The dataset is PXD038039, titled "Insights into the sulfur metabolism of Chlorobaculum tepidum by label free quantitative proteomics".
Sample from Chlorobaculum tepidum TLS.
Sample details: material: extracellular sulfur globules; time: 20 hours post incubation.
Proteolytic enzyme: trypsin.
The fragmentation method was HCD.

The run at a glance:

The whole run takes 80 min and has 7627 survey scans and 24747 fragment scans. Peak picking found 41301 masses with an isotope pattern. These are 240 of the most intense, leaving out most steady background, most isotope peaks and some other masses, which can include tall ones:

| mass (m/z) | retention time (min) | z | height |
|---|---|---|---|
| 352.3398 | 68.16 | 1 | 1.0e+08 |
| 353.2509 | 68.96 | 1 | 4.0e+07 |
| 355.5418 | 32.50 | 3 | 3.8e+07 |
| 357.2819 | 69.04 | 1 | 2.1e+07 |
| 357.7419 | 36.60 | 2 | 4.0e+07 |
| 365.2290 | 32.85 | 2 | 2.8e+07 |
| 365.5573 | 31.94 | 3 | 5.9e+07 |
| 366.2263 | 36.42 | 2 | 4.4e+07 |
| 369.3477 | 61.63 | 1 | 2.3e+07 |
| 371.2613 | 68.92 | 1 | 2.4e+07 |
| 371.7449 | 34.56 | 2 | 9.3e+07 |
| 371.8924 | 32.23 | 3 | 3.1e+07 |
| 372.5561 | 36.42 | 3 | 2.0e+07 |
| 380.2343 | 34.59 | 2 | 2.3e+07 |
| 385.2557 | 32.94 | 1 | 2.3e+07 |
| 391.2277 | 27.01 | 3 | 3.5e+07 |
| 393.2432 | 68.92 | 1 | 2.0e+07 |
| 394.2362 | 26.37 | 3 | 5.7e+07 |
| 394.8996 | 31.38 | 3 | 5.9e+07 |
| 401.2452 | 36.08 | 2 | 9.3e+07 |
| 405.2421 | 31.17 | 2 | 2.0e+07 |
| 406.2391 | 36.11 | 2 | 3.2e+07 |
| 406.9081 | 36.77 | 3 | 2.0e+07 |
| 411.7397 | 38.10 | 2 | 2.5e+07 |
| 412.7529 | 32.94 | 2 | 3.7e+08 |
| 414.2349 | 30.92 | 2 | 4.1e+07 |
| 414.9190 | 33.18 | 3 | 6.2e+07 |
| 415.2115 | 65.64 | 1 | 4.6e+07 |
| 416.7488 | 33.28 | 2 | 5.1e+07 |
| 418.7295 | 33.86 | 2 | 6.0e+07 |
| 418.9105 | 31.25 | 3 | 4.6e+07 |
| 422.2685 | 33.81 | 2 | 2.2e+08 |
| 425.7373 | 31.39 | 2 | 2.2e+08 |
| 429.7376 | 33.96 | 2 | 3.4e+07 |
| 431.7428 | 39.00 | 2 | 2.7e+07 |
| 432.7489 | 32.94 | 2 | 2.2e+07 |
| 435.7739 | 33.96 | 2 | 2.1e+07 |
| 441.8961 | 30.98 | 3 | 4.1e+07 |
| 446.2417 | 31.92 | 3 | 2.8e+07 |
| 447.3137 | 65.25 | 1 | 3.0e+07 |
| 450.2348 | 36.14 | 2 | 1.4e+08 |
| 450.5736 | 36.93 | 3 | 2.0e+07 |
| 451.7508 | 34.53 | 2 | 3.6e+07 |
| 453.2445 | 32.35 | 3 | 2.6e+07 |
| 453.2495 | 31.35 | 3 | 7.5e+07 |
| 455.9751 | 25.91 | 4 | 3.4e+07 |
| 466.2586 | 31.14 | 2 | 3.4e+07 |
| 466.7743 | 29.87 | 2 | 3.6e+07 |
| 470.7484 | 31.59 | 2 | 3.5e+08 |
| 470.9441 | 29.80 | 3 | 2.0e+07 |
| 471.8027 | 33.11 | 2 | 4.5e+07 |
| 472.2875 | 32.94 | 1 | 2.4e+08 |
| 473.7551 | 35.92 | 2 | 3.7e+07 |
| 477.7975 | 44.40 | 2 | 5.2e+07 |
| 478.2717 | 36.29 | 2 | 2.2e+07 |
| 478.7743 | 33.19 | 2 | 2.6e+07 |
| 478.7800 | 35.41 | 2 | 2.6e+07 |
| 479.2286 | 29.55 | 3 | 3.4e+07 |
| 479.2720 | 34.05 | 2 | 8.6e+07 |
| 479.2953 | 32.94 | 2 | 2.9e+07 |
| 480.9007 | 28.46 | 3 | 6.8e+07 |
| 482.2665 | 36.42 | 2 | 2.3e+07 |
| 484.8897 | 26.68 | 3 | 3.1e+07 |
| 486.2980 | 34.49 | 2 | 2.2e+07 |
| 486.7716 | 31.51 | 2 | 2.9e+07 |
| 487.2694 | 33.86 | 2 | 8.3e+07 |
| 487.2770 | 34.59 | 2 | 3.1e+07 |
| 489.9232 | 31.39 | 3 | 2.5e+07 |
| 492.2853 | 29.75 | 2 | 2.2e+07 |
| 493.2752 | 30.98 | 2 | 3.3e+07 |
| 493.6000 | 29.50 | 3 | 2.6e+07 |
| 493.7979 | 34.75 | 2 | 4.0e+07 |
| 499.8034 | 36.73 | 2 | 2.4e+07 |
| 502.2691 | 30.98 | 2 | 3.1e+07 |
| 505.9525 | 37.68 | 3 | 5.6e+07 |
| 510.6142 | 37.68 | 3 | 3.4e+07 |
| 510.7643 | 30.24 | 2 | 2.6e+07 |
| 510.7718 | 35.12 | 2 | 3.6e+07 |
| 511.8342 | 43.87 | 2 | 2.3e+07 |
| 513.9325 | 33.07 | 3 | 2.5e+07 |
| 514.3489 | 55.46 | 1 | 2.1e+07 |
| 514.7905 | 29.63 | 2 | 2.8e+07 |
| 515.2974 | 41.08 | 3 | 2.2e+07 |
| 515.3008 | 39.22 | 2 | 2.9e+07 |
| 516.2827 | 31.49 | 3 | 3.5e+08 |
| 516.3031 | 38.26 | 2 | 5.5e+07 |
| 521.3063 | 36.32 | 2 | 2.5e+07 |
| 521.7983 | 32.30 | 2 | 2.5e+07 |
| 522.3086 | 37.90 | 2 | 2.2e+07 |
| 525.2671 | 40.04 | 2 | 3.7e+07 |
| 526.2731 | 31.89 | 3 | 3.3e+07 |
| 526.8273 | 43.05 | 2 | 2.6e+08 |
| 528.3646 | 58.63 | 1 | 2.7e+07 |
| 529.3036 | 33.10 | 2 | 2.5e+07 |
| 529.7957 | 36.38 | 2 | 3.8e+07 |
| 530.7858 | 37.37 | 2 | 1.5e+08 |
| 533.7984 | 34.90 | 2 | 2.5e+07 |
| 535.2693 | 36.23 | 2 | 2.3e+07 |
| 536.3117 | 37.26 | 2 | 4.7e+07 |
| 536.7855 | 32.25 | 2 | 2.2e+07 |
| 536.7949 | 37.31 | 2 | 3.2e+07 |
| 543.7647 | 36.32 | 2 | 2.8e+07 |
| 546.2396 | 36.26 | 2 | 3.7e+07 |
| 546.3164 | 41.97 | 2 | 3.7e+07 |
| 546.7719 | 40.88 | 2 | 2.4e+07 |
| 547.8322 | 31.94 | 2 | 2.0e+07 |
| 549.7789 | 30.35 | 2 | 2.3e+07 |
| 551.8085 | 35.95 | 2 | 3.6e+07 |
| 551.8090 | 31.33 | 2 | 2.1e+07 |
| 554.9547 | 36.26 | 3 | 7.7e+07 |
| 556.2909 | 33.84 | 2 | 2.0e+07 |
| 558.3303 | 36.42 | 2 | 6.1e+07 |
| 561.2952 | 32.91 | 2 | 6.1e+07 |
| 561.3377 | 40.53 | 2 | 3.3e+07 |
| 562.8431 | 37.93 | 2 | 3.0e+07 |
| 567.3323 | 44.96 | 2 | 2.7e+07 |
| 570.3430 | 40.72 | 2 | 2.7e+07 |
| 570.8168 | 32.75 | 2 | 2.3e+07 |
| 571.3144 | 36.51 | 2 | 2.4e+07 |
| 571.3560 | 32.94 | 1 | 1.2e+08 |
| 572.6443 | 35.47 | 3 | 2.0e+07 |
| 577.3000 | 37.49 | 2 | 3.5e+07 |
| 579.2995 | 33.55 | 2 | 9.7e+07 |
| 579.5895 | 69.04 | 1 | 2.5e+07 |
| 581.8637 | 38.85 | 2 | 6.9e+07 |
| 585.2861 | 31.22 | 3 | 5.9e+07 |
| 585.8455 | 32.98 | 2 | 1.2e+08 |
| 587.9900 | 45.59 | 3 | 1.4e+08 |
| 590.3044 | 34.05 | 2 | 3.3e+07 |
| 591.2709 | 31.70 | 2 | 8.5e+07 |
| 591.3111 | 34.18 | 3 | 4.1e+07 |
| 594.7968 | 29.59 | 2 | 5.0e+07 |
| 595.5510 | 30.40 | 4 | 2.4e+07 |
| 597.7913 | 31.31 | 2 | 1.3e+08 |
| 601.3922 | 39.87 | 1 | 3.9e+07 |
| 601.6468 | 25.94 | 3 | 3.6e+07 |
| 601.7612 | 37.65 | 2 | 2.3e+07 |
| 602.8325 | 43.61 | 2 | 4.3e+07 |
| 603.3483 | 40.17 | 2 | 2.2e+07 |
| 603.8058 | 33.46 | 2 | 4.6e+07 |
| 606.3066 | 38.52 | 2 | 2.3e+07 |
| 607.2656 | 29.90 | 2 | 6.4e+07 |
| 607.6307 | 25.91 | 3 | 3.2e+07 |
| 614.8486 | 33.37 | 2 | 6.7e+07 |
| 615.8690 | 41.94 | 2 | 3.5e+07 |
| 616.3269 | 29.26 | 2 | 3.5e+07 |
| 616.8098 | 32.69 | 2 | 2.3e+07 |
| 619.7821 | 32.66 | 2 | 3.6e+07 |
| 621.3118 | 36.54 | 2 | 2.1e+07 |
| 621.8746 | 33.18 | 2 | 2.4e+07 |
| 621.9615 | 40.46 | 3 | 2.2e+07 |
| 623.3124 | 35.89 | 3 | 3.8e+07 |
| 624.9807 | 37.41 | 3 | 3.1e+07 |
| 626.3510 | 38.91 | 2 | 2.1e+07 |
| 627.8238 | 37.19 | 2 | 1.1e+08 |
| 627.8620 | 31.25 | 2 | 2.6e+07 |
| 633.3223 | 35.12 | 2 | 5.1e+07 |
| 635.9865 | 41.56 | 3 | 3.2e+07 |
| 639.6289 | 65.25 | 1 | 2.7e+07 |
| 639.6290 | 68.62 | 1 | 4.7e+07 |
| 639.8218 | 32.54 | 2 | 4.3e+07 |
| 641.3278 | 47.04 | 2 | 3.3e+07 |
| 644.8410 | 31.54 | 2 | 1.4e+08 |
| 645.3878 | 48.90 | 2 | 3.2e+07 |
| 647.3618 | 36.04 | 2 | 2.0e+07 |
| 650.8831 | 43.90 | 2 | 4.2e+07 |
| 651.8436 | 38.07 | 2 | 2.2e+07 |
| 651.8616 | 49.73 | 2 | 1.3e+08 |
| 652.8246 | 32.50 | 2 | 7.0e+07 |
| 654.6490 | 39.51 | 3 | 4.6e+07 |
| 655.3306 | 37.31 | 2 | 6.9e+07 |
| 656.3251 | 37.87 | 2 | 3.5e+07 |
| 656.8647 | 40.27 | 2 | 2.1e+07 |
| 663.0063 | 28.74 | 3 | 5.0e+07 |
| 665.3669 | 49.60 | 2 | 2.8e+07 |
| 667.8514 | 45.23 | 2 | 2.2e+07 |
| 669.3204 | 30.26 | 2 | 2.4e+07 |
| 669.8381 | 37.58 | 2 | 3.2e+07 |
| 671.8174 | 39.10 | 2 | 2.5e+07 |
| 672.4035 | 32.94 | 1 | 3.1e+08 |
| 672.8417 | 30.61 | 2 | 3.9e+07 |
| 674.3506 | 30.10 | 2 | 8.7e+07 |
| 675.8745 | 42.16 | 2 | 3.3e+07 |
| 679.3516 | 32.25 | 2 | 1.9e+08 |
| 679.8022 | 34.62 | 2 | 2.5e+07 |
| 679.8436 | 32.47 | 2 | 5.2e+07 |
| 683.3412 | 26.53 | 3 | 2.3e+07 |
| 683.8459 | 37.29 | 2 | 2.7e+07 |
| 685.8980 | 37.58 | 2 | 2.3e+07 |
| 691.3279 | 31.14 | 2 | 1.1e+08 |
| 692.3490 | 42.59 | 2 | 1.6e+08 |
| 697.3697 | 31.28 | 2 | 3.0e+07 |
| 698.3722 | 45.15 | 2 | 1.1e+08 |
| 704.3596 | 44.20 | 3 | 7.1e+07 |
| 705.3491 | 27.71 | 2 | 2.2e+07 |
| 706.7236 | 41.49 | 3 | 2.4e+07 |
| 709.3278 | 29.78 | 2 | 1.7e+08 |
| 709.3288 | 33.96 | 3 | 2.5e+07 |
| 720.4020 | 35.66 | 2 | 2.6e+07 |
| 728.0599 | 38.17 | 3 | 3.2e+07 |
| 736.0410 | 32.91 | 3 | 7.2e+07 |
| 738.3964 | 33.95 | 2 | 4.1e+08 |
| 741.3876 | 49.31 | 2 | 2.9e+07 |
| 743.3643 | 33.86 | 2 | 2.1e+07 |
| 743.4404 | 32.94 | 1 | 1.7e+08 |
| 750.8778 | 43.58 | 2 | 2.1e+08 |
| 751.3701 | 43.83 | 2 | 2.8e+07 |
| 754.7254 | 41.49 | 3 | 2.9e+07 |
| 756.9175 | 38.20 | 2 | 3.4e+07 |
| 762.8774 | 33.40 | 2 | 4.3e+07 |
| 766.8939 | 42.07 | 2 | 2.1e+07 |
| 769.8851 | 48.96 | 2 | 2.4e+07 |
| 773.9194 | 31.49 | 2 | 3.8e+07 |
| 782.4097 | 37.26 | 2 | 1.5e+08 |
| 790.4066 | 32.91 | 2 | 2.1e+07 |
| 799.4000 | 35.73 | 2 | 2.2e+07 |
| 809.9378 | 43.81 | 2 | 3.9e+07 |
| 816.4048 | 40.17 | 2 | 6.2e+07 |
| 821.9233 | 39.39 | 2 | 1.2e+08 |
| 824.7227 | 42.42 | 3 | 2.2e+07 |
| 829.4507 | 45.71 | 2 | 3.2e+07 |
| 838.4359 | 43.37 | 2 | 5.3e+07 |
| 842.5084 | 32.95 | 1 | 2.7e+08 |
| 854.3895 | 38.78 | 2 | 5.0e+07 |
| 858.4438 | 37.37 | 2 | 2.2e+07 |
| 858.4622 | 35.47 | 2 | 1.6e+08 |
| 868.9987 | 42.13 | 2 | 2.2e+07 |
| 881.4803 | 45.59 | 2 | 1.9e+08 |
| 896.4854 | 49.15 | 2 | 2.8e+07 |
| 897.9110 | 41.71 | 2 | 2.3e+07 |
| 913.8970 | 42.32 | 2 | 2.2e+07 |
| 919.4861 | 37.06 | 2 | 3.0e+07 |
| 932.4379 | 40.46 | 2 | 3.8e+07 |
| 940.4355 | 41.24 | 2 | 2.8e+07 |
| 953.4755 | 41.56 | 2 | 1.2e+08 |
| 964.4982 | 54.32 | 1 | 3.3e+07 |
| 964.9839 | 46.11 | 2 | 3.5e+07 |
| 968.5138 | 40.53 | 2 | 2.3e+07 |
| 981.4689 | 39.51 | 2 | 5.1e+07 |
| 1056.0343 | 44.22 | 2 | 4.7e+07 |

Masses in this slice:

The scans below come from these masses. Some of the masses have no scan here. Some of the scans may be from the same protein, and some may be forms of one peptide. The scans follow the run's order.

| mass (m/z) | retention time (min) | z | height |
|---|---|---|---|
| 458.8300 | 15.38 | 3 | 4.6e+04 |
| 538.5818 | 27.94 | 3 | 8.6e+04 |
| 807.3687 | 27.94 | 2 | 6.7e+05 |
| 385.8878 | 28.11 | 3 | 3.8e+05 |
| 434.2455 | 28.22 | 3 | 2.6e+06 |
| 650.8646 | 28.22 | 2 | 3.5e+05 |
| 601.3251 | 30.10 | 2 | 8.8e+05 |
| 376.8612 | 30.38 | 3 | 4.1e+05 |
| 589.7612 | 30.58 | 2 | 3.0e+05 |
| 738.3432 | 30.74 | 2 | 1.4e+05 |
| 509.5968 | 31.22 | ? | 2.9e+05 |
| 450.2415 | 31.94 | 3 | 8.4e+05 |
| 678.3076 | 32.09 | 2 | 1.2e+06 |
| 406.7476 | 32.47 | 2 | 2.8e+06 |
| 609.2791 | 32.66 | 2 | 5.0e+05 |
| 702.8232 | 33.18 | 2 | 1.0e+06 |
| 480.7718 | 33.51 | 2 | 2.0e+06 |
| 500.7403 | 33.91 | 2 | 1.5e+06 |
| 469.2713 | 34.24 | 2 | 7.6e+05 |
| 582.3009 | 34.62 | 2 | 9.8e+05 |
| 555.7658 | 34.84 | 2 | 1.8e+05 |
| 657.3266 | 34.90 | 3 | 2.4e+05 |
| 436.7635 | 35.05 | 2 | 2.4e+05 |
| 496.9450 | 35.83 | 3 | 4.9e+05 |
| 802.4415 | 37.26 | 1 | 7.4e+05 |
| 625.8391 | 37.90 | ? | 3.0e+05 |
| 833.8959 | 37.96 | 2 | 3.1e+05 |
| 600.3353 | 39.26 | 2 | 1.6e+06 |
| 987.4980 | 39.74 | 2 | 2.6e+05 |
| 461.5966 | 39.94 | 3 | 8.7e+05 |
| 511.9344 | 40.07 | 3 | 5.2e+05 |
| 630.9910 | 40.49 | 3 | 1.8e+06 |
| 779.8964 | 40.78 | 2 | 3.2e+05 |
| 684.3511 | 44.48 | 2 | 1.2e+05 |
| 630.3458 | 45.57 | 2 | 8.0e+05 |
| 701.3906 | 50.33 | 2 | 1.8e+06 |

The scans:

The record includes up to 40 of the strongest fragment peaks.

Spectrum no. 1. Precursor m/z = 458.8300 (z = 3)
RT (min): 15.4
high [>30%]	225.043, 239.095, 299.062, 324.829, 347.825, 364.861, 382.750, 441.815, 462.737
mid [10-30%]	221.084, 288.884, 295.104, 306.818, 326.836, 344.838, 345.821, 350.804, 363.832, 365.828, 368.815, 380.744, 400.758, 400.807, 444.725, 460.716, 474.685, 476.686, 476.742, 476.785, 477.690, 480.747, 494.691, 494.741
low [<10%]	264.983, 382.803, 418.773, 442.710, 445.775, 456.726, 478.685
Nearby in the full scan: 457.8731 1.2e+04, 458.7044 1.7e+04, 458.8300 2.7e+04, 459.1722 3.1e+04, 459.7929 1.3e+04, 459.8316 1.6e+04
Marked peaks: no assignments
Sequences that fit: none found

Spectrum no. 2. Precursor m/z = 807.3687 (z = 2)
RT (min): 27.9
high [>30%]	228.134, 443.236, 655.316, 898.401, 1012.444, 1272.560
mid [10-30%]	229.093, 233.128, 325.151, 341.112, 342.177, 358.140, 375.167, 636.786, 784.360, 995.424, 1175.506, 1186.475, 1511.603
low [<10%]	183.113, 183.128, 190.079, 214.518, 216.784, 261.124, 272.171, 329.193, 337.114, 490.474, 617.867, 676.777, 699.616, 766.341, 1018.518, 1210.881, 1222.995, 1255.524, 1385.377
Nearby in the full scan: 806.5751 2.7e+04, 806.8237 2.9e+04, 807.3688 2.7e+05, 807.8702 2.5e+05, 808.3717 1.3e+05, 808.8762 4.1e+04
Marked peaks: 272.171 -> y2 +PR, 329.193 -> y3 +G, 443.236 -> y4 +N, 655.316 -> y6 +PD, 784.360 -> y7 +E, 898.401 -> y8 +N, 1012.444 -> y9 +N, 1175.506 -> y10 +Y, 1272.560 -> y11 +P, 636.786 -> y11++, 228.134 -> b2 +LN, 342.177 -> b3 +N, 766.341 -> y7-H2O, 995.424 -> y9-NH3, 1255.524 -> y11-NH3, 325.151 -> b3-NH3, 229.093 -> internal-NN, 233.128 -> internal-PY-CO, 261.124 -> internal-PY, 375.167 -> internal-NPY
Sequences that fit:
#1 LNNPYNNEPDNGPR, probability 99%
Source protein: ATP-dependent zinc metalloprotease FtsH (ftsH-1, Q8KG41)

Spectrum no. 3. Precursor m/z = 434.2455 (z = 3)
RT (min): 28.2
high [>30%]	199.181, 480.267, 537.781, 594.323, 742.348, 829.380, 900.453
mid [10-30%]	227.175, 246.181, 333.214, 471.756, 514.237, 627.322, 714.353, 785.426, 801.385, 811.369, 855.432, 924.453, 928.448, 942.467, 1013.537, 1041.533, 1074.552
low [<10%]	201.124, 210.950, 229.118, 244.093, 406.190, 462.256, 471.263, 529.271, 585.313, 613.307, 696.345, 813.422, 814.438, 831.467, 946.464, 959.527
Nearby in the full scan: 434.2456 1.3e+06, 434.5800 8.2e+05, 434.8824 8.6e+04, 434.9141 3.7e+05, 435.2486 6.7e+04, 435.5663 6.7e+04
Marked peaks: 246.181 -> y2 +VK, 333.214 -> y3 +S, 462.256 -> y4 +E, 831.467 -> y7 +NRV, 959.527 -> y8 +Q, 480.267 -> y8++, 1074.552 -> y9 +D, 537.781 -> y9++, 594.323 -> y10++ +I, 227.175 -> b2 +LI, 814.438 -> y7-NH3, 471.263 -> y8-H2O++, 471.756 -> y8-NH3++, 529.271 -> y9-NH3++, 585.313 -> y10-H2O++, 199.181 -> a2, 201.124 -> internal-ID-CO, 229.118 -> internal-ID, 244.093 -> internal-DQ, 514.237 -> internal-DQNR
Sequences that fit:
#1 LIDQNRVESVK, probability 99%
Source protein: ATP-dependent zinc metalloprotease FtsH (ftsH-1, Q8KG41)

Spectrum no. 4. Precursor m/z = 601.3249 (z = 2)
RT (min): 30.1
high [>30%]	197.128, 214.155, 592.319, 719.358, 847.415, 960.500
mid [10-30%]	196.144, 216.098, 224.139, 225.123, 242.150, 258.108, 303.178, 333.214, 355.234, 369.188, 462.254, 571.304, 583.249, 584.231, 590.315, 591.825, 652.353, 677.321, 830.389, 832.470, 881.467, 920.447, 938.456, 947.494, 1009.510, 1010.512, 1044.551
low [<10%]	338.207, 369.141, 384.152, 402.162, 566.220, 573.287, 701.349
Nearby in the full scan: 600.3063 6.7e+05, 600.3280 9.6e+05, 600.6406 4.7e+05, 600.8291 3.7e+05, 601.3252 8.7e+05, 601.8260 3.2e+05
Marked peaks: 847.415 -> y8, 960.500 -> y9 +L, 242.150 -> b2 +QI, 355.234 -> b3 +L, 830.389 -> y8-NH3, 224.139 -> b2-H2O, 225.123 -> b2-NH3, 338.207 -> b3-NH3, 214.155 -> a2, 592.319 -> parent-H2O++, 258.108 -> internal-EQ
Sequences that fit:
#1 QILSVEGEQAK, probability 60%

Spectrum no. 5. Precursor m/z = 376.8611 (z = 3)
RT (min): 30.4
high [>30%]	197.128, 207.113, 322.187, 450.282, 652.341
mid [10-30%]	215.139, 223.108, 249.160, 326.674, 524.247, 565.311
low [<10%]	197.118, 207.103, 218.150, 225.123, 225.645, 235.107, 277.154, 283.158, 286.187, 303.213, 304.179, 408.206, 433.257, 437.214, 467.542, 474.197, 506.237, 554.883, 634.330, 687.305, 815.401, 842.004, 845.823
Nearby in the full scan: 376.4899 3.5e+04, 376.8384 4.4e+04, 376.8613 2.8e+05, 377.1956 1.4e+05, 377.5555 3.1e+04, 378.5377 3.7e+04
Marked peaks: 303.213 -> y2 +RK, 450.282 -> y3 +F, 225.645 -> y3++, 565.311 -> y4 +D, 283.158 -> y4++, 652.341 -> y5 +S, 326.674 -> y5++, 815.401 -> y6 +Y, 408.206 -> y6++, 286.187 -> y2-NH3, 433.257 -> y3-NH3, 634.330 -> y5-H2O, 225.123 -> b2-H2O, 215.139 -> a2, 207.113 -> internal-AY-CO, 235.107 -> internal-AY, 304.179 -> internal-FR, 506.237 -> internal-SDFR
Sequences that fit:
#1 EIAYSDFRK, probability 99%
Source protein: ATP-dependent zinc metalloprotease FtsH (ftsH-1, Q8KG41)

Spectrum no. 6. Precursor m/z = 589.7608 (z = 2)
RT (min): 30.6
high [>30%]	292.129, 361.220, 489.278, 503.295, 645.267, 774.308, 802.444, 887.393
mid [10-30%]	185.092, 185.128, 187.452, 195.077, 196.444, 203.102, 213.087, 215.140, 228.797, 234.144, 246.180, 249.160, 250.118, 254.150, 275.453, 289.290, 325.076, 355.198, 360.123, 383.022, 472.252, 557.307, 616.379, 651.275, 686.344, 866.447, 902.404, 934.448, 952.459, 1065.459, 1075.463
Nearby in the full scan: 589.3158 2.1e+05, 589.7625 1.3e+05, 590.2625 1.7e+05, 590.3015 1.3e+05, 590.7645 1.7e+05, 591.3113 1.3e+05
Marked peaks: 645.267 -> y5, 774.308 -> y6 +E, 887.393 -> y7 +I, 292.129 -> b3 +AGY
Sequences that fit:
#1 AGYIEYSGM[Dioxidation]R, probability 35%
Source protein: ExbB/TolQ family protein (CT0633, Q8KEQ3), if the peptide is right

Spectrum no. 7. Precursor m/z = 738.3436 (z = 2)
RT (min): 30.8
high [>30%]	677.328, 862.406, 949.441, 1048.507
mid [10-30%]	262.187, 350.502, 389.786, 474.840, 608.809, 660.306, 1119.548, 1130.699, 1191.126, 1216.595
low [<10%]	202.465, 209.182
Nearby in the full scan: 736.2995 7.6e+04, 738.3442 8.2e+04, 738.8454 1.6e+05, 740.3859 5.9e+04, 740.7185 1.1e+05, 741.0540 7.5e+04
Marked peaks: 677.328 -> y5, 862.406 -> y7 +GQ, 949.441 -> y8 +S, 1048.507 -> y9 +V, 1119.548 -> y10 +A, 1216.595 -> y11 +P, 608.809 -> y11++, 660.306 -> y5-NH3
Sequences that fit:
#1 DGSPAVSGQP[Oxidation]M[Oxidation]LER, probability 35%
Source protein: Isochorismate synthase MenF (menF, Q8KBE9), if the peptide is right

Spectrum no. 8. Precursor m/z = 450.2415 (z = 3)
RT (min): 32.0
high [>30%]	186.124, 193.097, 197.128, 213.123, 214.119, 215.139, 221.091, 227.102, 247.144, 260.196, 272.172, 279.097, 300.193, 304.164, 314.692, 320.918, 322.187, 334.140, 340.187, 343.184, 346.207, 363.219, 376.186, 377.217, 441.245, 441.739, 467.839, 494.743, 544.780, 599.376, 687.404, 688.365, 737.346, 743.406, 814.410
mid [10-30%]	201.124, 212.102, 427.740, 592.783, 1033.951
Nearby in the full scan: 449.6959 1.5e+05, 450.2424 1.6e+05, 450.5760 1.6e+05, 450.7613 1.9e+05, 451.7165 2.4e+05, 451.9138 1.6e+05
Marked peaks: 260.196 -> y2 +LK, 599.376 -> y5 +PEI, 300.193 -> y5++, 186.124 -> b2 +GK
Sequences that fit:
#1 GKQTGYDPEILK, probability 90%
Source protein: ATP-dependent Clp protease ATP-binding subunit ClpX (clpX, Q8KFC3)

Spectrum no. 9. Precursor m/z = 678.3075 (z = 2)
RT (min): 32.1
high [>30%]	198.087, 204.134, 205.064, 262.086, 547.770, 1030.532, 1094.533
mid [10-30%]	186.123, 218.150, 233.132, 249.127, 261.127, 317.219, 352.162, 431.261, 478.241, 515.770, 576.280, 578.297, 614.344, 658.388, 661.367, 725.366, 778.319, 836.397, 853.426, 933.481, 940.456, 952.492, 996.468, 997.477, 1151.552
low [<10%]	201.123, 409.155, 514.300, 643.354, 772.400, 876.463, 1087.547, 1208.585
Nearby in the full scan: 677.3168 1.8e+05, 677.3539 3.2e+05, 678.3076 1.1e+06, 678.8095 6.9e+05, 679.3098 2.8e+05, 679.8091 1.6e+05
Marked peaks: 204.134 -> y2 +GK, 317.219 -> y3 +I, 431.261 -> y4 +N, 578.297 -> y5 +M[Oxidation], 725.366 -> y6 +F, 853.426 -> y7 +Q, 940.456 -> y8 +S, 997.477 -> y9 +G, 1094.533 -> y10 +P, 547.770 -> y10++, 1151.552 -> y11 +G, 576.280 -> y11++, 1208.585 -> y12 +G, 205.064 -> b2 +M[Oxidation]G, 262.086 -> b3 +G, 778.319 -> b8, 186.123 -> y2-H2O, 514.300 -> y5-CH4SO, 661.367 -> y6-CH4SO, 836.397 -> y7-NH3, 876.463 -> y8-CH4SO, 933.481 -> y9-CH4SO, 1030.532 -> y10-CH4SO, 515.770 -> y10-CH4SO++, 1087.547 -> y11-CH4SO, 198.087 -> b3-CH4SO, 352.162 -> b5-CH4SO, 409.155 -> internal-FM[Oxidation]N
Sequences that fit:
#1 M[Oxidation]GGPGSQFM[Oxidation]NIGK, probability 99%
Source protein: ATP-dependent zinc metalloprotease FtsH (ftsH-1, Q8KG41)

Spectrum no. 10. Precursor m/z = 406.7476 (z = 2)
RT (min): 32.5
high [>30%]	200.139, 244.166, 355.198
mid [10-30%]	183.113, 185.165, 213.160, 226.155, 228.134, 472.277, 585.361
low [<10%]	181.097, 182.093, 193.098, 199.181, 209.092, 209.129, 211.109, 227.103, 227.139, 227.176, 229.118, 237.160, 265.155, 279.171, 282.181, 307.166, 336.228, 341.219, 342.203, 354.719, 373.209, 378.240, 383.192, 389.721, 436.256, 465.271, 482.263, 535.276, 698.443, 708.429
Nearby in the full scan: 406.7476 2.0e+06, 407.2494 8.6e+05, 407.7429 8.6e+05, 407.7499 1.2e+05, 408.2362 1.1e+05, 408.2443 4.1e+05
Marked peaks: 244.166 -> y2 +PK, 373.209 -> y3 +E, 472.277 -> y4 +V, 585.361 -> y5 +L, 698.443 -> y6 +I, 228.134 -> b2 +NI, 341.219 -> b3 +L, 226.155 -> y2-H2O, 227.139 -> y2-NH3, 355.198 -> y3-H2O, 211.109 -> b2-NH3, 200.139 -> a2, 185.165 -> internal-LV-CO, 199.181 -> internal-IL-CO, 209.092 -> internal-EP-H2O, 213.160 -> internal-LV, 227.103 -> internal-EP, 227.176 -> internal-IL, 229.118 -> internal-VE, 342.203 -> internal-LVE
Sequences that fit:
#1 NILVEPK, probability 99%
Source protein: ATP-dependent Clp protease ATP-binding subunit ClpX (clpX, Q8KFC3)

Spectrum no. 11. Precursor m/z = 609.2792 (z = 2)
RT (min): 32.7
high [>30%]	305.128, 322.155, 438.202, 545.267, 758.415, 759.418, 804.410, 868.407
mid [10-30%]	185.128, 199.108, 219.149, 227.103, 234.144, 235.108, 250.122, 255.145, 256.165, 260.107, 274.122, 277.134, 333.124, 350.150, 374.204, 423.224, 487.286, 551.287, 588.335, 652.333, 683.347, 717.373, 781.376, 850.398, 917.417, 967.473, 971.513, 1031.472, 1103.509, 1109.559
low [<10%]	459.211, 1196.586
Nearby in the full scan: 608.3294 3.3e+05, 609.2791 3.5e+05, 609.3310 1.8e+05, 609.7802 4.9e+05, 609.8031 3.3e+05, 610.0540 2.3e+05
Marked peaks: 234.144 -> y2 +SK, 438.202 -> y4 +GM[Oxidation], 551.287 -> y5 +L, 652.333 -> y6 +T, 781.376 -> y7 +E, 868.407 -> y8 +S, 1031.472 -> y9 +Y, 350.150 -> b2 +WY, 374.204 -> y4-CH4SO, 487.286 -> y5-CH4SO, 588.335 -> y6-CH4SO, 717.373 -> y7-CH4SO, 804.410 -> y8-CH4SO, 850.398 -> y8-H2O, 967.473 -> y9-CH4SO, 322.155 -> a2
Sequences that fit:
#1 WYSETLGM[Oxidation]SK, probability 99%
Source protein: Glycine--tRNA ligase (glyQS, Q8KAB1)

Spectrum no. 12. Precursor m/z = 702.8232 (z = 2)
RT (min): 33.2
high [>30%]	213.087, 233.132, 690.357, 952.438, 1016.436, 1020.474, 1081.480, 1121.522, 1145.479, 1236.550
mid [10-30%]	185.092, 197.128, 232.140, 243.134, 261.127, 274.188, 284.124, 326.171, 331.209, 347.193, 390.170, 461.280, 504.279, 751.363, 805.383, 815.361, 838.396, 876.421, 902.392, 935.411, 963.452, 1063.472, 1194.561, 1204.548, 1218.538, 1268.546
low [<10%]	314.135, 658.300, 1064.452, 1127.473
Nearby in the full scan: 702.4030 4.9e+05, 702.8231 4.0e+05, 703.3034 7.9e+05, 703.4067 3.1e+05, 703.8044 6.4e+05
Marked peaks: 274.188 -> y2 +VR, 504.279 -> y4 +TE, 690.357 -> y5 +W, 805.383 -> y6 +D, 876.421 -> y7 +A, 963.452 -> y8 +S, 1020.474 -> y9 +G, 1121.522 -> y10 +T, 1236.550 -> y11 +D, 284.124 -> b3 +APD, 1218.538 -> y11-H2O, 658.300 -> y12-H2O++, 314.135 -> internal-PDT
Sequences that fit:
#1 APDTGSADWTEVR, probability 99%
Source protein: Glycine--tRNA ligase (glyQS, Q8KAB1)

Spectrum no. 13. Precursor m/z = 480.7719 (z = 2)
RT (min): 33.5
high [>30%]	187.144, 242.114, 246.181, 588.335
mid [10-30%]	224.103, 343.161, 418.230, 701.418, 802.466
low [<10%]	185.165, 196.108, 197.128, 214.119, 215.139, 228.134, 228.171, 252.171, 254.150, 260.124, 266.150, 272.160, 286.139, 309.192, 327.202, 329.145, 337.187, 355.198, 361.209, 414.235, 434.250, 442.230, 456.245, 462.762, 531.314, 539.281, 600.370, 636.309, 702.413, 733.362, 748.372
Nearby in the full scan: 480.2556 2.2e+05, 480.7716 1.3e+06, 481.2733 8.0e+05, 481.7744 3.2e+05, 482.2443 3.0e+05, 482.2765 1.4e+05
Marked peaks: 246.181 -> y2 +VK, 361.209 -> y3 +D, 418.230 -> y4 +G, 531.314 -> y5 +I, 588.335 -> y6 +G, 701.418 -> y7 +I, 802.466 -> y8 +T, 260.124 -> b3 +GTT, 228.171 -> y2-H2O, 242.114 -> b3-H2O, 355.198 -> b4-H2O, 187.144 -> internal-TI-CO, 197.128 -> internal-TI-H2O, 215.139 -> internal-TI, 228.134 -> internal-GIG, 254.150 -> internal-TIG-H2O, 272.160 -> internal-TIG, 286.139 -> internal-IGD, 343.161 -> internal-GIGD
Sequences that fit:
#1 GTTIGIGDVK, probability 99%
Source protein: Bifunctional enzyme LpxC/FabZ (lpxC/fabZ, Q8KBX0)

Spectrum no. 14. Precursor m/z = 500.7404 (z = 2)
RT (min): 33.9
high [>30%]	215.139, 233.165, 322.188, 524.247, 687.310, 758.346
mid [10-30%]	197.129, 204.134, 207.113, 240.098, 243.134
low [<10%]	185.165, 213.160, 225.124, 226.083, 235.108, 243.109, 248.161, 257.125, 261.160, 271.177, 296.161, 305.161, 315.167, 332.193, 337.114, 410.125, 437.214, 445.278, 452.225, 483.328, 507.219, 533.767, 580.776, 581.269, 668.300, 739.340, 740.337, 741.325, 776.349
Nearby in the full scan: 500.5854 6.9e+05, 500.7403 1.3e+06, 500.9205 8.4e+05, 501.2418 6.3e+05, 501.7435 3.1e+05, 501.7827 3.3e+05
Against scan 5, this peptide measures about 128.10 Da lighter. Shifted by that mass: scan 5's y3 to 322.188 (y2 here), y4 to 437.214 (y3 here), y5 to 524.247 (y4 here), y6 to 687.310 (y5 here).
Marked peaks: 322.188 -> y2 +FR, 437.214 -> y3 +D, 524.247 -> y4 +S, 687.310 -> y5 +Y, 758.346 -> y6 +A, 243.134 -> b2 +EI, 305.161 -> y2-NH3, 507.219 -> y4-NH3, 740.337 -> y6-H2O, 741.325 -> y6-NH3, 225.124 -> b2-H2O, 296.161 -> b3-H2O, 215.139 -> a2, 207.113 -> internal-AY-CO, 235.108 -> internal-AY
Sequences that fit:
#1 EIAYSDFR, probability 99%
Source protein: ATP-dependent zinc metalloprotease FtsH (ftsH-1, Q8KG41)
Probably co-isolated: NADKLFAASENYR (3+, m/z 500.25): 452.225 -> y3, 581.269 -> y4, 668.300 -> y5, 739.340 -> y6

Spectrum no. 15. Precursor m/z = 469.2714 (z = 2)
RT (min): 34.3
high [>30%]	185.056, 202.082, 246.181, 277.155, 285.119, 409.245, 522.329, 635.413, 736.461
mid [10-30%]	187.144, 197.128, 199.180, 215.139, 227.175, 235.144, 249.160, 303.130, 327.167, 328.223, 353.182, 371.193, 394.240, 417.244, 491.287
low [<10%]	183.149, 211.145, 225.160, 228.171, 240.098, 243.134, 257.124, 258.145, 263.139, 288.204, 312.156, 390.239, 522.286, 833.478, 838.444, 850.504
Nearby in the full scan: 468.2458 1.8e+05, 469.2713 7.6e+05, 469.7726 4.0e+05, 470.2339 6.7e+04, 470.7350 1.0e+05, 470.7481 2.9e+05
Marked peaks: 246.181 -> y2 +VK, 409.245 -> y3 +Y, 522.329 -> y4 +L, 635.413 -> y5 +I, 736.461 -> y6 +T, 850.504 -> y7 +N, 202.082 -> b2 +SN, 303.130 -> b3 +T, 228.171 -> y2-H2O, 833.478 -> y7-NH3, 417.244 -> y7-NH3++, 185.056 -> b2-NH3, 285.119 -> b3-H2O, 187.144 -> internal-TI-CO, 197.128 -> internal-TI-H2O, 199.180 -> internal-IL-CO, 215.139 -> internal-TI, 227.175 -> internal-IL, 235.144 -> internal-YV-CO, 249.160 -> internal-LY-CO, 263.139 -> internal-YV, 277.155 -> internal-LY, 328.223 -> internal-TIL, 390.239 -> internal-ILY, 491.287 -> internal-TILY
Sequences that fit:
#1 SNTILYVK, probability 99%
Source protein: Bifunctional purine biosynthesis protein PurH (purH, Q8KFK6)

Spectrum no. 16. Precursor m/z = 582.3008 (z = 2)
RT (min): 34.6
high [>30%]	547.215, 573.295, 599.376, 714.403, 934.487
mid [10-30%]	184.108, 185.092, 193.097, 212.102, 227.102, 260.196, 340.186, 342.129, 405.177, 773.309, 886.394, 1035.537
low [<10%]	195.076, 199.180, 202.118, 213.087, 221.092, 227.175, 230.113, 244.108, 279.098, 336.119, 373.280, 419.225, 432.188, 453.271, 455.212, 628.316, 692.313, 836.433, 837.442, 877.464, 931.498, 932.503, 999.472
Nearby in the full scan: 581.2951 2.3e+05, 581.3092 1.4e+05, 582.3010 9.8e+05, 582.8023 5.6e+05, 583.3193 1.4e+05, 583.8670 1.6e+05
Marked peaks: 260.196 -> y2 +LK, 373.280 -> y3 +I, 599.376 -> y5 +PE, 714.403 -> y6 +D, 877.464 -> y7 +Y, 934.487 -> y8 +G, 1035.537 -> y9 +T, 230.113 -> b2 +QT, 212.102 -> b2-H2O, 213.087 -> b2-NH3, 432.188 -> b4-H2O, 547.215 -> b5-H2O, 773.309 -> b7-H2O, 886.394 -> b8-H2O, 999.472 -> b9-H2O, 202.118 -> a2, 573.295 -> parent-H2O++, 193.097 -> internal-GY-CO, 199.180 -> internal-IL-CO, 221.092 -> internal-GY, 227.102 -> internal-PE, 227.175 -> internal-IL, 279.098 -> internal-YD, 336.119 -> internal-GYD, 340.186 -> internal-PEI, 342.129 -> internal-DPE, 453.271 -> internal-PEIL, 455.212 -> internal-DPEI
Sequences that fit:
#1 QTGYDPEILK, probability 99%
Source protein: ATP-dependent Clp protease ATP-binding subunit ClpX (clpX, Q8KFC3)

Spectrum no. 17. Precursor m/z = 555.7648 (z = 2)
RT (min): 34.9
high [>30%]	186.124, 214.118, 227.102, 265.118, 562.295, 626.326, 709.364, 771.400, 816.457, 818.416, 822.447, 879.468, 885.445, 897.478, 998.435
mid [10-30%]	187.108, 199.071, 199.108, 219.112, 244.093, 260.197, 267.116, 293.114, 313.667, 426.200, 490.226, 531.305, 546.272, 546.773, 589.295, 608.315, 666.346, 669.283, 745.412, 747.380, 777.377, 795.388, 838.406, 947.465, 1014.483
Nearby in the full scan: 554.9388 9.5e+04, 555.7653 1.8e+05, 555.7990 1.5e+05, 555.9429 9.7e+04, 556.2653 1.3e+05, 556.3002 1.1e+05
Marked peaks: 531.305 -> y4, 747.380 -> y6 +SE, 818.416 -> y7 +A, 947.465 -> y8 +E, 293.114 -> b2 +YE, 265.118 -> a2
Sequences that fit:
#1 YEASEGWIR, probability 85%
Source protein: Alpha-amylase family protein (CT0304, Q8KFM2)

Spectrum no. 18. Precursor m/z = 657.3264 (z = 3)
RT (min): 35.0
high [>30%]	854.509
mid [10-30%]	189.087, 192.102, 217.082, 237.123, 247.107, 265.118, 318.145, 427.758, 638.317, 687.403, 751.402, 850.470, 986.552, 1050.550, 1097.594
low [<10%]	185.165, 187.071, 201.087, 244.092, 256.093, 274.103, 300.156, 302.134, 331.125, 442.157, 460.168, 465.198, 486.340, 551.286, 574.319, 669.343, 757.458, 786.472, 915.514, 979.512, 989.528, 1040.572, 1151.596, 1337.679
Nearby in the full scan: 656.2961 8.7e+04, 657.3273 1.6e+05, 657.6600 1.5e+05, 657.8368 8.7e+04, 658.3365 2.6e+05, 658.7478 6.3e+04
Marked peaks: 989.528 -> y9, 1337.679 -> y12 +PNH, 669.343 -> y12++
Sequences that fit:
#1 LASDM[Oxidation]VPNHTGIDSELVR, probability 60%
Source protein: Alpha-amylase family protein (CT0304, Q8KFM2), if the peptide is right
Probably co-isolated: YTAEVLSSM[Oxidation]GLK (2+, m/z 657.84): 265.118 -> b2, 465.198 -> b4, 551.286 -> y5, 638.317 -> y6, 751.402 -> y7, 850.470 -> y8, 979.512 -> y9, 1050.550 -> y10, 1151.596 -> y11

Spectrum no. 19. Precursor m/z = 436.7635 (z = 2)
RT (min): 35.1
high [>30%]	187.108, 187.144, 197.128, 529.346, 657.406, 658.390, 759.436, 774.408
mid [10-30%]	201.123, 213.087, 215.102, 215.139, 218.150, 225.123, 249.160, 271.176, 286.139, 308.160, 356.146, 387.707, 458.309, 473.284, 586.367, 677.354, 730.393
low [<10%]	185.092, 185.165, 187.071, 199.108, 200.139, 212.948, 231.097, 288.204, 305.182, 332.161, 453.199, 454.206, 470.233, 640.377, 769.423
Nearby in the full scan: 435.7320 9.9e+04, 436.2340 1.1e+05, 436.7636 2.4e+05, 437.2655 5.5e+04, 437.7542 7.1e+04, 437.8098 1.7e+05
Marked peaks: 288.204 -> y2 +LR, 458.309 -> y4 +GL, 529.346 -> y5 +A, 658.390 -> y6 +E, 759.436 -> y7 +T, 215.139 -> b2 +LT, 271.176 -> y2-NH3, 640.377 -> y6-H2O, 197.128 -> b2-H2O, 187.144 -> a2, 213.087 -> internal-TE-H2O, 231.097 -> internal-TE
Sequences that fit:
#1 LTEAGLLR, probability 99%
Source protein: Transcriptional regulator MntR (CT1737, Q8KBP8)

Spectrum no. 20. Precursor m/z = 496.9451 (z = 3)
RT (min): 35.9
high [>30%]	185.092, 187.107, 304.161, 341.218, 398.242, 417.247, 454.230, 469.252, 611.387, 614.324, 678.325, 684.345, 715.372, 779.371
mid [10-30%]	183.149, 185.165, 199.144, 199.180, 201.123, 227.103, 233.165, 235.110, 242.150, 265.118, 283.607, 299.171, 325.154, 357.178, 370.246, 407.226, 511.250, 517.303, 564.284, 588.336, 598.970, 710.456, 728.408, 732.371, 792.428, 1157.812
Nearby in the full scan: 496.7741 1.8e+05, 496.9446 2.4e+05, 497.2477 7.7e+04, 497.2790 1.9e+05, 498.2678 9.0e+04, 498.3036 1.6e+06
Marked peaks: 304.161 -> y2 +ER, 417.247 -> y3 +I, 564.284 -> y4 +M[Oxidation], 678.325 -> y5 +N, 779.371 -> y6 +T, 370.246 -> b3 +KQL, 611.387 -> b6 +IGA, 710.456 -> b7 +V, 614.324 -> y5-CH4SO, 715.372 -> y6-CH4SO, 233.165 -> b4-H2O++, 242.150 -> internal-IGA, 341.218 -> internal-IGAV
Sequences that fit:
#1 KQLIGAVTNM[Oxidation]IER, probability 99%
Source protein: Nucleoside diphosphate kinase (ndk, Q8KAZ6)

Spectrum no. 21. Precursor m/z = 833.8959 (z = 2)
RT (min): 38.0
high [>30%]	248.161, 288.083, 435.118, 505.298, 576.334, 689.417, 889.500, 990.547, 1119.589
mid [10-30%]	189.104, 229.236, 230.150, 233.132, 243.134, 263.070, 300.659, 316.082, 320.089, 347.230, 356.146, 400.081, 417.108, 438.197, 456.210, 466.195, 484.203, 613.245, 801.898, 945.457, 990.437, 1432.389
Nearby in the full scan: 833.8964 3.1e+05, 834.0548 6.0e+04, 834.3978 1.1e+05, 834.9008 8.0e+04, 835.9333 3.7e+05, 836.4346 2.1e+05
Marked peaks: 248.161 -> y2 +TK, 347.230 -> y3 +V, 505.298 -> y5 +GT, 576.334 -> y6 +A, 689.417 -> y7 +L, 889.500 -> y9 +EA, 990.547 -> y10 +T, 1119.589 -> y11 +E, 288.083 -> b3 +DGD, 435.118 -> b4 +M[Oxidation], 230.150 -> y2-H2O, 417.108 -> b4-H2O, 484.203 -> b5-CH4SO, 613.245 -> b6-CH4SO, 801.898 -> parent-CH4SO++, 243.134 -> internal-LE, 263.070 -> internal-DM[Oxidation], 320.089 -> internal-GDM[Oxidation]
Sequences that fit:
#1 DGDM[Oxidation]LETEALAGTVTK, probability 99%
Source protein: Isochorismate synthase MenF (menF, Q8KBE9)

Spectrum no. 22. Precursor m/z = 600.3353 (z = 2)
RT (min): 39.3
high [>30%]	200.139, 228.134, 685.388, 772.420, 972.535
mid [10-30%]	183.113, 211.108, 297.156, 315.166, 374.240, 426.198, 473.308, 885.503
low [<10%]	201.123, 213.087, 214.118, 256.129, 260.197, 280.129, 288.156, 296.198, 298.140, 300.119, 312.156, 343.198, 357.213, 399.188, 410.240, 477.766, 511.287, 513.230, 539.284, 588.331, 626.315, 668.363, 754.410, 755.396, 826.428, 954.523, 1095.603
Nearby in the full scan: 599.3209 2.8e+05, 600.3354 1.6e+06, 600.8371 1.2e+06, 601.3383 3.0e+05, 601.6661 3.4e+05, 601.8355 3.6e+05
Marked peaks: 260.197 -> y2 +LK, 374.240 -> y3 +N, 473.308 -> y4 +V, 588.331 -> y5 +D, 685.388 -> y6 +P, 343.198 -> y6++, 772.420 -> y7 +S, 885.503 -> y8 +L, 972.535 -> y9 +S, 228.134 -> b2 +NL, 315.166 -> b3 +S, 826.428 -> b8, 357.213 -> y3-NH3, 668.363 -> y6-NH3, 754.410 -> y7-H2O, 755.396 -> y7-NH3, 954.523 -> y9-H2O, 477.766 -> y9-H2O++, 211.108 -> b2-NH3, 297.156 -> b3-H2O, 298.140 -> b3-NH3, 410.240 -> b4-H2O, 200.139 -> a2, 183.113 -> internal-LS-H2O, 201.123 -> internal-LS, 213.087 -> internal-PD, 214.118 -> internal-VN, 288.156 -> internal-SLS, 300.119 -> internal-SPD, 312.156 -> internal-PDV, 399.188 -> internal-SPDV, 426.198 -> internal-PDVN, 539.284 -> internal-PDVNL
Sequences that fit:
#1 NLSLSPDVNLK, probability 99%
Source protein: ATP-dependent zinc metalloprotease FtsH (ftsH-1, Q8KG41)

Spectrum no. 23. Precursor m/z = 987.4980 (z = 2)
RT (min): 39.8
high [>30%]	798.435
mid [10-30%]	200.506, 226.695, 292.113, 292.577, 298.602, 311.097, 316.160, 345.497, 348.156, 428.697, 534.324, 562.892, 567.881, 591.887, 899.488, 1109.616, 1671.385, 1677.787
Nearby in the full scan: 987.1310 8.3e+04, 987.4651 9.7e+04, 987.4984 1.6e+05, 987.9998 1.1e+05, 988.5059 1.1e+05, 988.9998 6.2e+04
Marked peaks: 798.435 -> y8, 899.488 -> y9 +T, 1109.616 -> y11 +PL, 348.156 -> b3 +FAE
Sequences that fit:
#1 FAEIM[Oxidation]EQPLTPPSGIAEK, probability 60%
Source protein: Alpha-amylase family protein (CT0304, Q8KFM2), if the peptide is right

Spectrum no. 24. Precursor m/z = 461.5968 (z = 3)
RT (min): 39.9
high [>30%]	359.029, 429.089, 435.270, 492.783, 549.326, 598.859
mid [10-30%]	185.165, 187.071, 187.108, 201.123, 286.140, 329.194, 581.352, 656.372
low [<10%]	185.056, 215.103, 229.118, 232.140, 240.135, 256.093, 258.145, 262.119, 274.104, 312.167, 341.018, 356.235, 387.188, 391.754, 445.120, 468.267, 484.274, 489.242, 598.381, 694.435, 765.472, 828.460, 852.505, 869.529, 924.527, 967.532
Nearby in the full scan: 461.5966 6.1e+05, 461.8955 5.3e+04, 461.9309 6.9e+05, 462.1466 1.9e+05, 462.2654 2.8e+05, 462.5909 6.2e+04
Marked peaks: 232.140 -> y2 +GR, 329.194 -> y3 +P, 598.381 -> y5 +LR, 356.235 -> y6++ +L, 391.754 -> y7++ +A, 869.529 -> y8 +S, 435.270 -> y8++, 492.783 -> y9++ +D, 549.326 -> y10++ +L, 598.859 -> y11++ +V, 656.372 -> y12++ +D, 187.071 -> b2 +AD, 286.140 -> b3 +V, 312.167 -> y3-NH3, 468.267 -> y4-NH3, 581.352 -> y5-NH3, 694.435 -> y6-NH3, 765.472 -> y7-NH3, 852.505 -> y8-NH3, 967.532 -> y9-NH3, 484.274 -> y9-NH3++, 258.145 -> a3, 187.108 -> internal-DV-CO, 201.123 -> internal-LD-CO, 215.103 -> internal-DV, 229.118 -> internal-LD, 256.093 -> internal-DSA-H2O, 274.104 -> internal-DSA, 387.188 -> internal-LDSA
Sequences that fit:
#1 ADVLDSALLRPGR, probability 99%
Source protein: ATP-dependent zinc metalloprotease FtsH (ftsH-1, Q8KG41)

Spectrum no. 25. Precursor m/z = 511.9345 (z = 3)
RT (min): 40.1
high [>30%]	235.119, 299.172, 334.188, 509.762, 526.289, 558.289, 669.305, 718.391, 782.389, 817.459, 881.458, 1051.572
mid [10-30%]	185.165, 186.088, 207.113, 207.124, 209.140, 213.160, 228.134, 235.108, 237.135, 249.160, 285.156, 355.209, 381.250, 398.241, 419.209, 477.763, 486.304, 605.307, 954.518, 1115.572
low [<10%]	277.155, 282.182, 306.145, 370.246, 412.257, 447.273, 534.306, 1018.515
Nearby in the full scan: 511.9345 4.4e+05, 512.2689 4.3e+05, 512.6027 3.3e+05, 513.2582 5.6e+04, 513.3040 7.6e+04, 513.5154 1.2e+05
Marked peaks: 419.209 -> y3 +PM[Oxidation]R, 669.305 -> y5 +SY, 782.389 -> y6 +L, 881.458 -> y7 +V, 1018.515 -> y8 +H, 509.762 -> y8++, 306.145 -> b3 +AAY, 355.209 -> y3-CH4SO, 605.307 -> y5-CH4SO, 718.391 -> y6-CH4SO, 817.459 -> y7-CH4SO, 954.518 -> y8-CH4SO, 477.763 -> y8-CH4SO++, 1051.572 -> y9-CH4SO, 334.188 -> internal-PHV, 447.273 -> internal-LPHV, 534.306 -> internal-PHVLS
Sequences that fit:
#1 AAYLPHVLSYPM[Oxidation]R, probability 99%
Source protein: Heterodisulfide reductase, subunit A (hdrA-1, Q8KE26)

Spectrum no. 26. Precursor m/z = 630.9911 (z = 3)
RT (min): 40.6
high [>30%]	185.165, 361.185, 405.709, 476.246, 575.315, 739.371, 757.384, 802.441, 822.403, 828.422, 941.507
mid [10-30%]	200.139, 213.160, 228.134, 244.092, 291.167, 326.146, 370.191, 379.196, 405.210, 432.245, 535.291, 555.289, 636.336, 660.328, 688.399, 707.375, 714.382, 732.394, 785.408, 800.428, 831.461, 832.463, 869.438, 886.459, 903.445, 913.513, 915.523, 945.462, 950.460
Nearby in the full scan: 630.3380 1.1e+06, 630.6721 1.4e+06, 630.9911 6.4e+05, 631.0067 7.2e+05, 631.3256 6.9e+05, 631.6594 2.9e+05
Marked peaks: 535.291 -> y5, 636.336 -> y6 +T, 707.375 -> y7 +A, 822.403 -> y8 +D, 950.460 -> y9 +Q, 555.289 -> b5, 757.384 -> b7 +TT, 379.196 -> b7++, 828.422 -> b8 +A, 941.507 -> b9 +I, 886.459 -> y9-CH4SO, 660.328 -> y13-NH3++, 739.371 -> b7-H2O, 370.191 -> b7-H2O++, 405.709 -> b8-H2O++, 800.428 -> a8, 913.513 -> a9
Sequences that fit:
#1 RPSDVTTAIQDATGM[Oxidation]ALK, probability 90%
Source protein: Heterodisulfide reductase, subunit A (hdrA-1, Q8KE26)
Probably co-isolated: VLSTTSANEAINIVANSGK (3+, m/z 630.34): 213.160 -> b2, 291.167 -> y3, 405.210 -> y4, 476.246 -> y5, 575.315 -> y6, 688.399 -> y7, 802.441 -> y8, 903.445 -> b9, 915.523 -> y9

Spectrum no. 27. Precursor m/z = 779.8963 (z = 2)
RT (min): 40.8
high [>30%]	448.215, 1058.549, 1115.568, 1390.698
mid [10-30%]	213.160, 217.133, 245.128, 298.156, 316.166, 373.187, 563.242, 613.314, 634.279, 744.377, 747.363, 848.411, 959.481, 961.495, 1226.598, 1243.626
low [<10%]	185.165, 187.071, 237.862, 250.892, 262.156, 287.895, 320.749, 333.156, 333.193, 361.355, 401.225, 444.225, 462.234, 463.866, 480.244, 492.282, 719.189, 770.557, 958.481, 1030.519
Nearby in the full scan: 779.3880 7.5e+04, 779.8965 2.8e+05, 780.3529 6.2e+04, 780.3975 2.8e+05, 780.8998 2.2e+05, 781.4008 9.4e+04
Marked peaks: 448.215 -> y4, 563.242 -> y5 +D, 634.279 -> y6 +A, 747.363 -> y7 +I, 848.411 -> y8 +T, 961.495 -> y9 +L, 1058.549 -> y10 +P, 1115.568 -> y11 +G, 1243.626 -> y12 +Q, 1390.698 -> y13 +F, 744.377 -> y14++ +P, 316.166 -> b3 +APF, 444.225 -> b4 +Q, 373.187 -> y3-H2O, 1226.598 -> y12-NH3, 613.314 -> y12-H2O++, 298.156 -> b3-H2O, 187.071 -> internal-AD, 217.133 -> internal-PF-CO, 245.128 -> internal-PF, 333.156 -> internal-FQG
Sequences that fit:
#1 APFQGPLTIADGSER, probability 99%
Source protein: Transcriptional regulator MntR (CT1737, Q8KBP8)

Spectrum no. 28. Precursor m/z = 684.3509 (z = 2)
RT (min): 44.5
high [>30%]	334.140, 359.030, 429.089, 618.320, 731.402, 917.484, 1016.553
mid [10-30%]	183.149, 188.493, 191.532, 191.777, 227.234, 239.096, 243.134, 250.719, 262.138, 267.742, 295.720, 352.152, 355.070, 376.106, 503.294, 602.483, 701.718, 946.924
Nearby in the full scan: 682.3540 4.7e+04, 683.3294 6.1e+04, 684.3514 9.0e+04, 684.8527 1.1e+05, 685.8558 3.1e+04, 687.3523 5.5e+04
Marked peaks: 503.294 -> y4, 618.320 -> y5 +D, 731.402 -> y6 +L, 917.484 -> y7 +W, 1016.553 -> y8 +V, 352.152 -> b3 +STY, 334.140 -> b3-H2O
Sequences that fit:
#1 STYVWLDQLSR, probability 99%
Source protein: Alpha-amylase family protein (CT0304, Q8KFM2)

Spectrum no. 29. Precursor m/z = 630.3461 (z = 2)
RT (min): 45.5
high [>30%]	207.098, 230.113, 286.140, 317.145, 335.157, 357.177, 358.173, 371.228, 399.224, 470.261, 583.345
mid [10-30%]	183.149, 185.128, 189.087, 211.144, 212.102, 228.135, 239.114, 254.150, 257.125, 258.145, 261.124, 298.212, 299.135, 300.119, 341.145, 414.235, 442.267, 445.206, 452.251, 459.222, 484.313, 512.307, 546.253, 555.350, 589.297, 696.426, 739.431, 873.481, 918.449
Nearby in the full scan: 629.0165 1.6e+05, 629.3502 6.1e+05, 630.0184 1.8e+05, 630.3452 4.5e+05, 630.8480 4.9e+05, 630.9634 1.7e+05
Marked peaks: 207.098 -> y2 +TS, 335.157 -> y3 +Q, 286.140 -> b3 +IGD, 399.224 -> b4 +I, 512.307 -> b5 +L, 583.345 -> b6 +A, 696.426 -> b7 +I, 189.087 -> y2-H2O, 317.145 -> y3-H2O, 445.206 -> y4-H2O, 546.253 -> y5-H2O, 258.145 -> a3, 371.228 -> a4, 484.313 -> a5, 555.350 -> a6, 298.212 -> internal-ILA, 358.173 -> internal-TQQ, 414.235 -> internal-AITQ, 459.222 -> internal-TQQT
Sequences that fit:
#1 IGDILAITQQTS, probability 99%
Source protein: Isochorismate synthase MenF (menF, Q8KBE9)

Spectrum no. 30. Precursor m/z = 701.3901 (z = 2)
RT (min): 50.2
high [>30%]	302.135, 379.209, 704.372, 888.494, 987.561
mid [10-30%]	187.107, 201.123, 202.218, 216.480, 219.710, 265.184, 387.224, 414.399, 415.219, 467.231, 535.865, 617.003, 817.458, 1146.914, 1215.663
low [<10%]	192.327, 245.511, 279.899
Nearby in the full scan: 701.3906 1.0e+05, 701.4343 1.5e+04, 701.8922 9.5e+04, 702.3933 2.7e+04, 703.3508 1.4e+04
Marked peaks: 379.209 -> y3 +GFR, 704.372 -> y6 +PLD, 817.458 -> y7 +L, 888.494 -> y8 +A, 987.561 -> y9 +V, 1215.663 -> y11 +DI, 187.107 -> b2 +SV, 302.135 -> b3 +D, 415.219 -> b4 +I, 387.224 -> a4
Sequences that fit:
#1 SVDIVALPLDGFR, probability 99%
Source protein: Bifunctional enzyme LpxC/FabZ (lpxC/fabZ, Q8KBX0)

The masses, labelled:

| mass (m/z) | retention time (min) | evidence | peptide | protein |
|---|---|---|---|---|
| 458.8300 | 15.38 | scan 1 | unknown | - |
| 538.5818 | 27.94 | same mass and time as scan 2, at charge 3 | LNNPYNNEPDNGPR | ftsH-1 |
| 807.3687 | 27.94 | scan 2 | LNNPYNNEPDNGPR | ftsH-1 |
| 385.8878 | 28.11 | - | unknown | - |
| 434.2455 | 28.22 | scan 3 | LIDQNRVESVK | ftsH-1 |
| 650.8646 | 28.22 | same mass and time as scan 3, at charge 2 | LIDQNRVESVK | ftsH-1 |
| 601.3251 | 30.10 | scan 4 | QILSVEGEQAK (uncertain) | - |
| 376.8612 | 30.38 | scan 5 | EIAYSDFRK | ftsH-1 |
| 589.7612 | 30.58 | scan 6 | AGYIEYSGM[Dioxidation]R (only a guess) | ExbB/TolQ family protein (Q8KEQ3), if the peptide is right |
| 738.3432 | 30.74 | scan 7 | DGSPAVSGQP[Oxidation]M[Oxidation]LER (only a guess) | menF, if the peptide is right |
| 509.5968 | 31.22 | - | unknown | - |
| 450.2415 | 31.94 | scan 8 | GKQTGYDPEILK | clpX |
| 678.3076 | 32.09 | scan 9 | M[Oxidation]GGPGSQFM[Oxidation]NIGK | ftsH-1 |
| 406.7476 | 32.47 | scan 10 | NILVEPK | clpX |
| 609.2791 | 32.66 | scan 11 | WYSETLGM[Oxidation]SK | glyQS |
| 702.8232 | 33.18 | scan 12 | APDTGSADWTEVR | glyQS |
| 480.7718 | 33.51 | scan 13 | GTTIGIGDVK | lpxC/fabZ |
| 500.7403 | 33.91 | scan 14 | EIAYSDFR | ftsH-1 |
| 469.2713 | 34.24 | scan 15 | SNTILYVK | purH |
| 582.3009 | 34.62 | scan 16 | QTGYDPEILK | clpX |
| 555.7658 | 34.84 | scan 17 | YEASEGWIR | Alpha-amylase family protein (Q8KFM2) |
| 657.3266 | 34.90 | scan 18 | LASDM[Oxidation]VPNHTGIDSELVR (uncertain) | Alpha-amylase family protein (Q8KFM2), if the peptide is right |
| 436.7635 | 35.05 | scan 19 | LTEAGLLR | Transcriptional regulator MntR (Q8KBP8) |
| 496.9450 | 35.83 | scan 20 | KQLIGAVTNM[Oxidation]IER | ndk |
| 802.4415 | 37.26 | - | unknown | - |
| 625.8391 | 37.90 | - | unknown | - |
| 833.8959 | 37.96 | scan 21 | DGDM[Oxidation]LETEALAGTVTK | menF |
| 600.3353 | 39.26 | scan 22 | NLSLSPDVNLK | ftsH-1 |
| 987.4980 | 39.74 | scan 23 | FAEIM[Oxidation]EQPLTPPSGIAEK (uncertain) | Alpha-amylase family protein (Q8KFM2), if the peptide is right |
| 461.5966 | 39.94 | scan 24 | ADVLDSALLRPGR | ftsH-1 |
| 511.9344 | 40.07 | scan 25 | AAYLPHVLSYPM[Oxidation]R | hdrA-1 |
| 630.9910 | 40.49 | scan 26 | RPSDVTTAIQDATGM[Oxidation]ALK | hdrA-1 |
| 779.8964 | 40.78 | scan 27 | APFQGPLTIADGSER | Transcriptional regulator MntR (Q8KBP8) |
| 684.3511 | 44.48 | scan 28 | STYVWLDQLSR | Alpha-amylase family protein (Q8KFM2) |
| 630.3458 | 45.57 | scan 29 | IGDILAITQQTS | menF |
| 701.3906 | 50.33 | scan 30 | SVDIVALPLDGFR | lpxC/fabZ |

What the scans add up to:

- Scans 2, 3, 5, 9, 14, 22 and 24: 7 peptides of ATP-dependent zinc metalloprotease FtsH (ftsH-1, Q8KG41). These scans cover residues 8-21, 52-71, 167-179, 346-358 and 383-393 of its 706 residues.
- Scans 8, 10 and 16: 3 peptides of ATP-dependent Clp protease ATP-binding subunit ClpX (clpX, Q8KFC3). These scans cover residues 294-305 and 341-347 of its 439 residues.
- Scans 11 and 12: 2 peptides of Glycine--tRNA ligase (glyQS, Q8KAB1). These scans cover residues 146-158 and 258-267 of its 470 residues.
- Scans 13 and 30: 2 peptides of Bifunctional enzyme LpxC/FabZ (lpxC/fabZ, Q8KBX0). These scans cover residues 64-73 and 144-156 of its 467 residues.
- Scans 17 and 28: 2 peptides of Alpha-amylase family protein (CT0304, Q8KFM2). These scans cover residues 306-316 and 772-780 of its 1156 residues. Scans 18 and 23 may belong here too.
- Scans 19 and 27: 2 peptides of Transcriptional regulator MntR (CT1737, Q8KBP8). These scans cover residues 75-82 and 216-230 of its 271 residues.
- Scans 21 and 29: 2 peptides of Isochorismate synthase MenF (menF, Q8KBE9). These scans cover residues 299-314 and 477-488 of its 488 residues. Scan 7 may belong here too.
- Scans 25 and 26: 2 peptides of Heterodisulfide reductase, subunit A (hdrA-1, Q8KE26). These scans cover residues 132-144 and 388-405 of its 413 residues.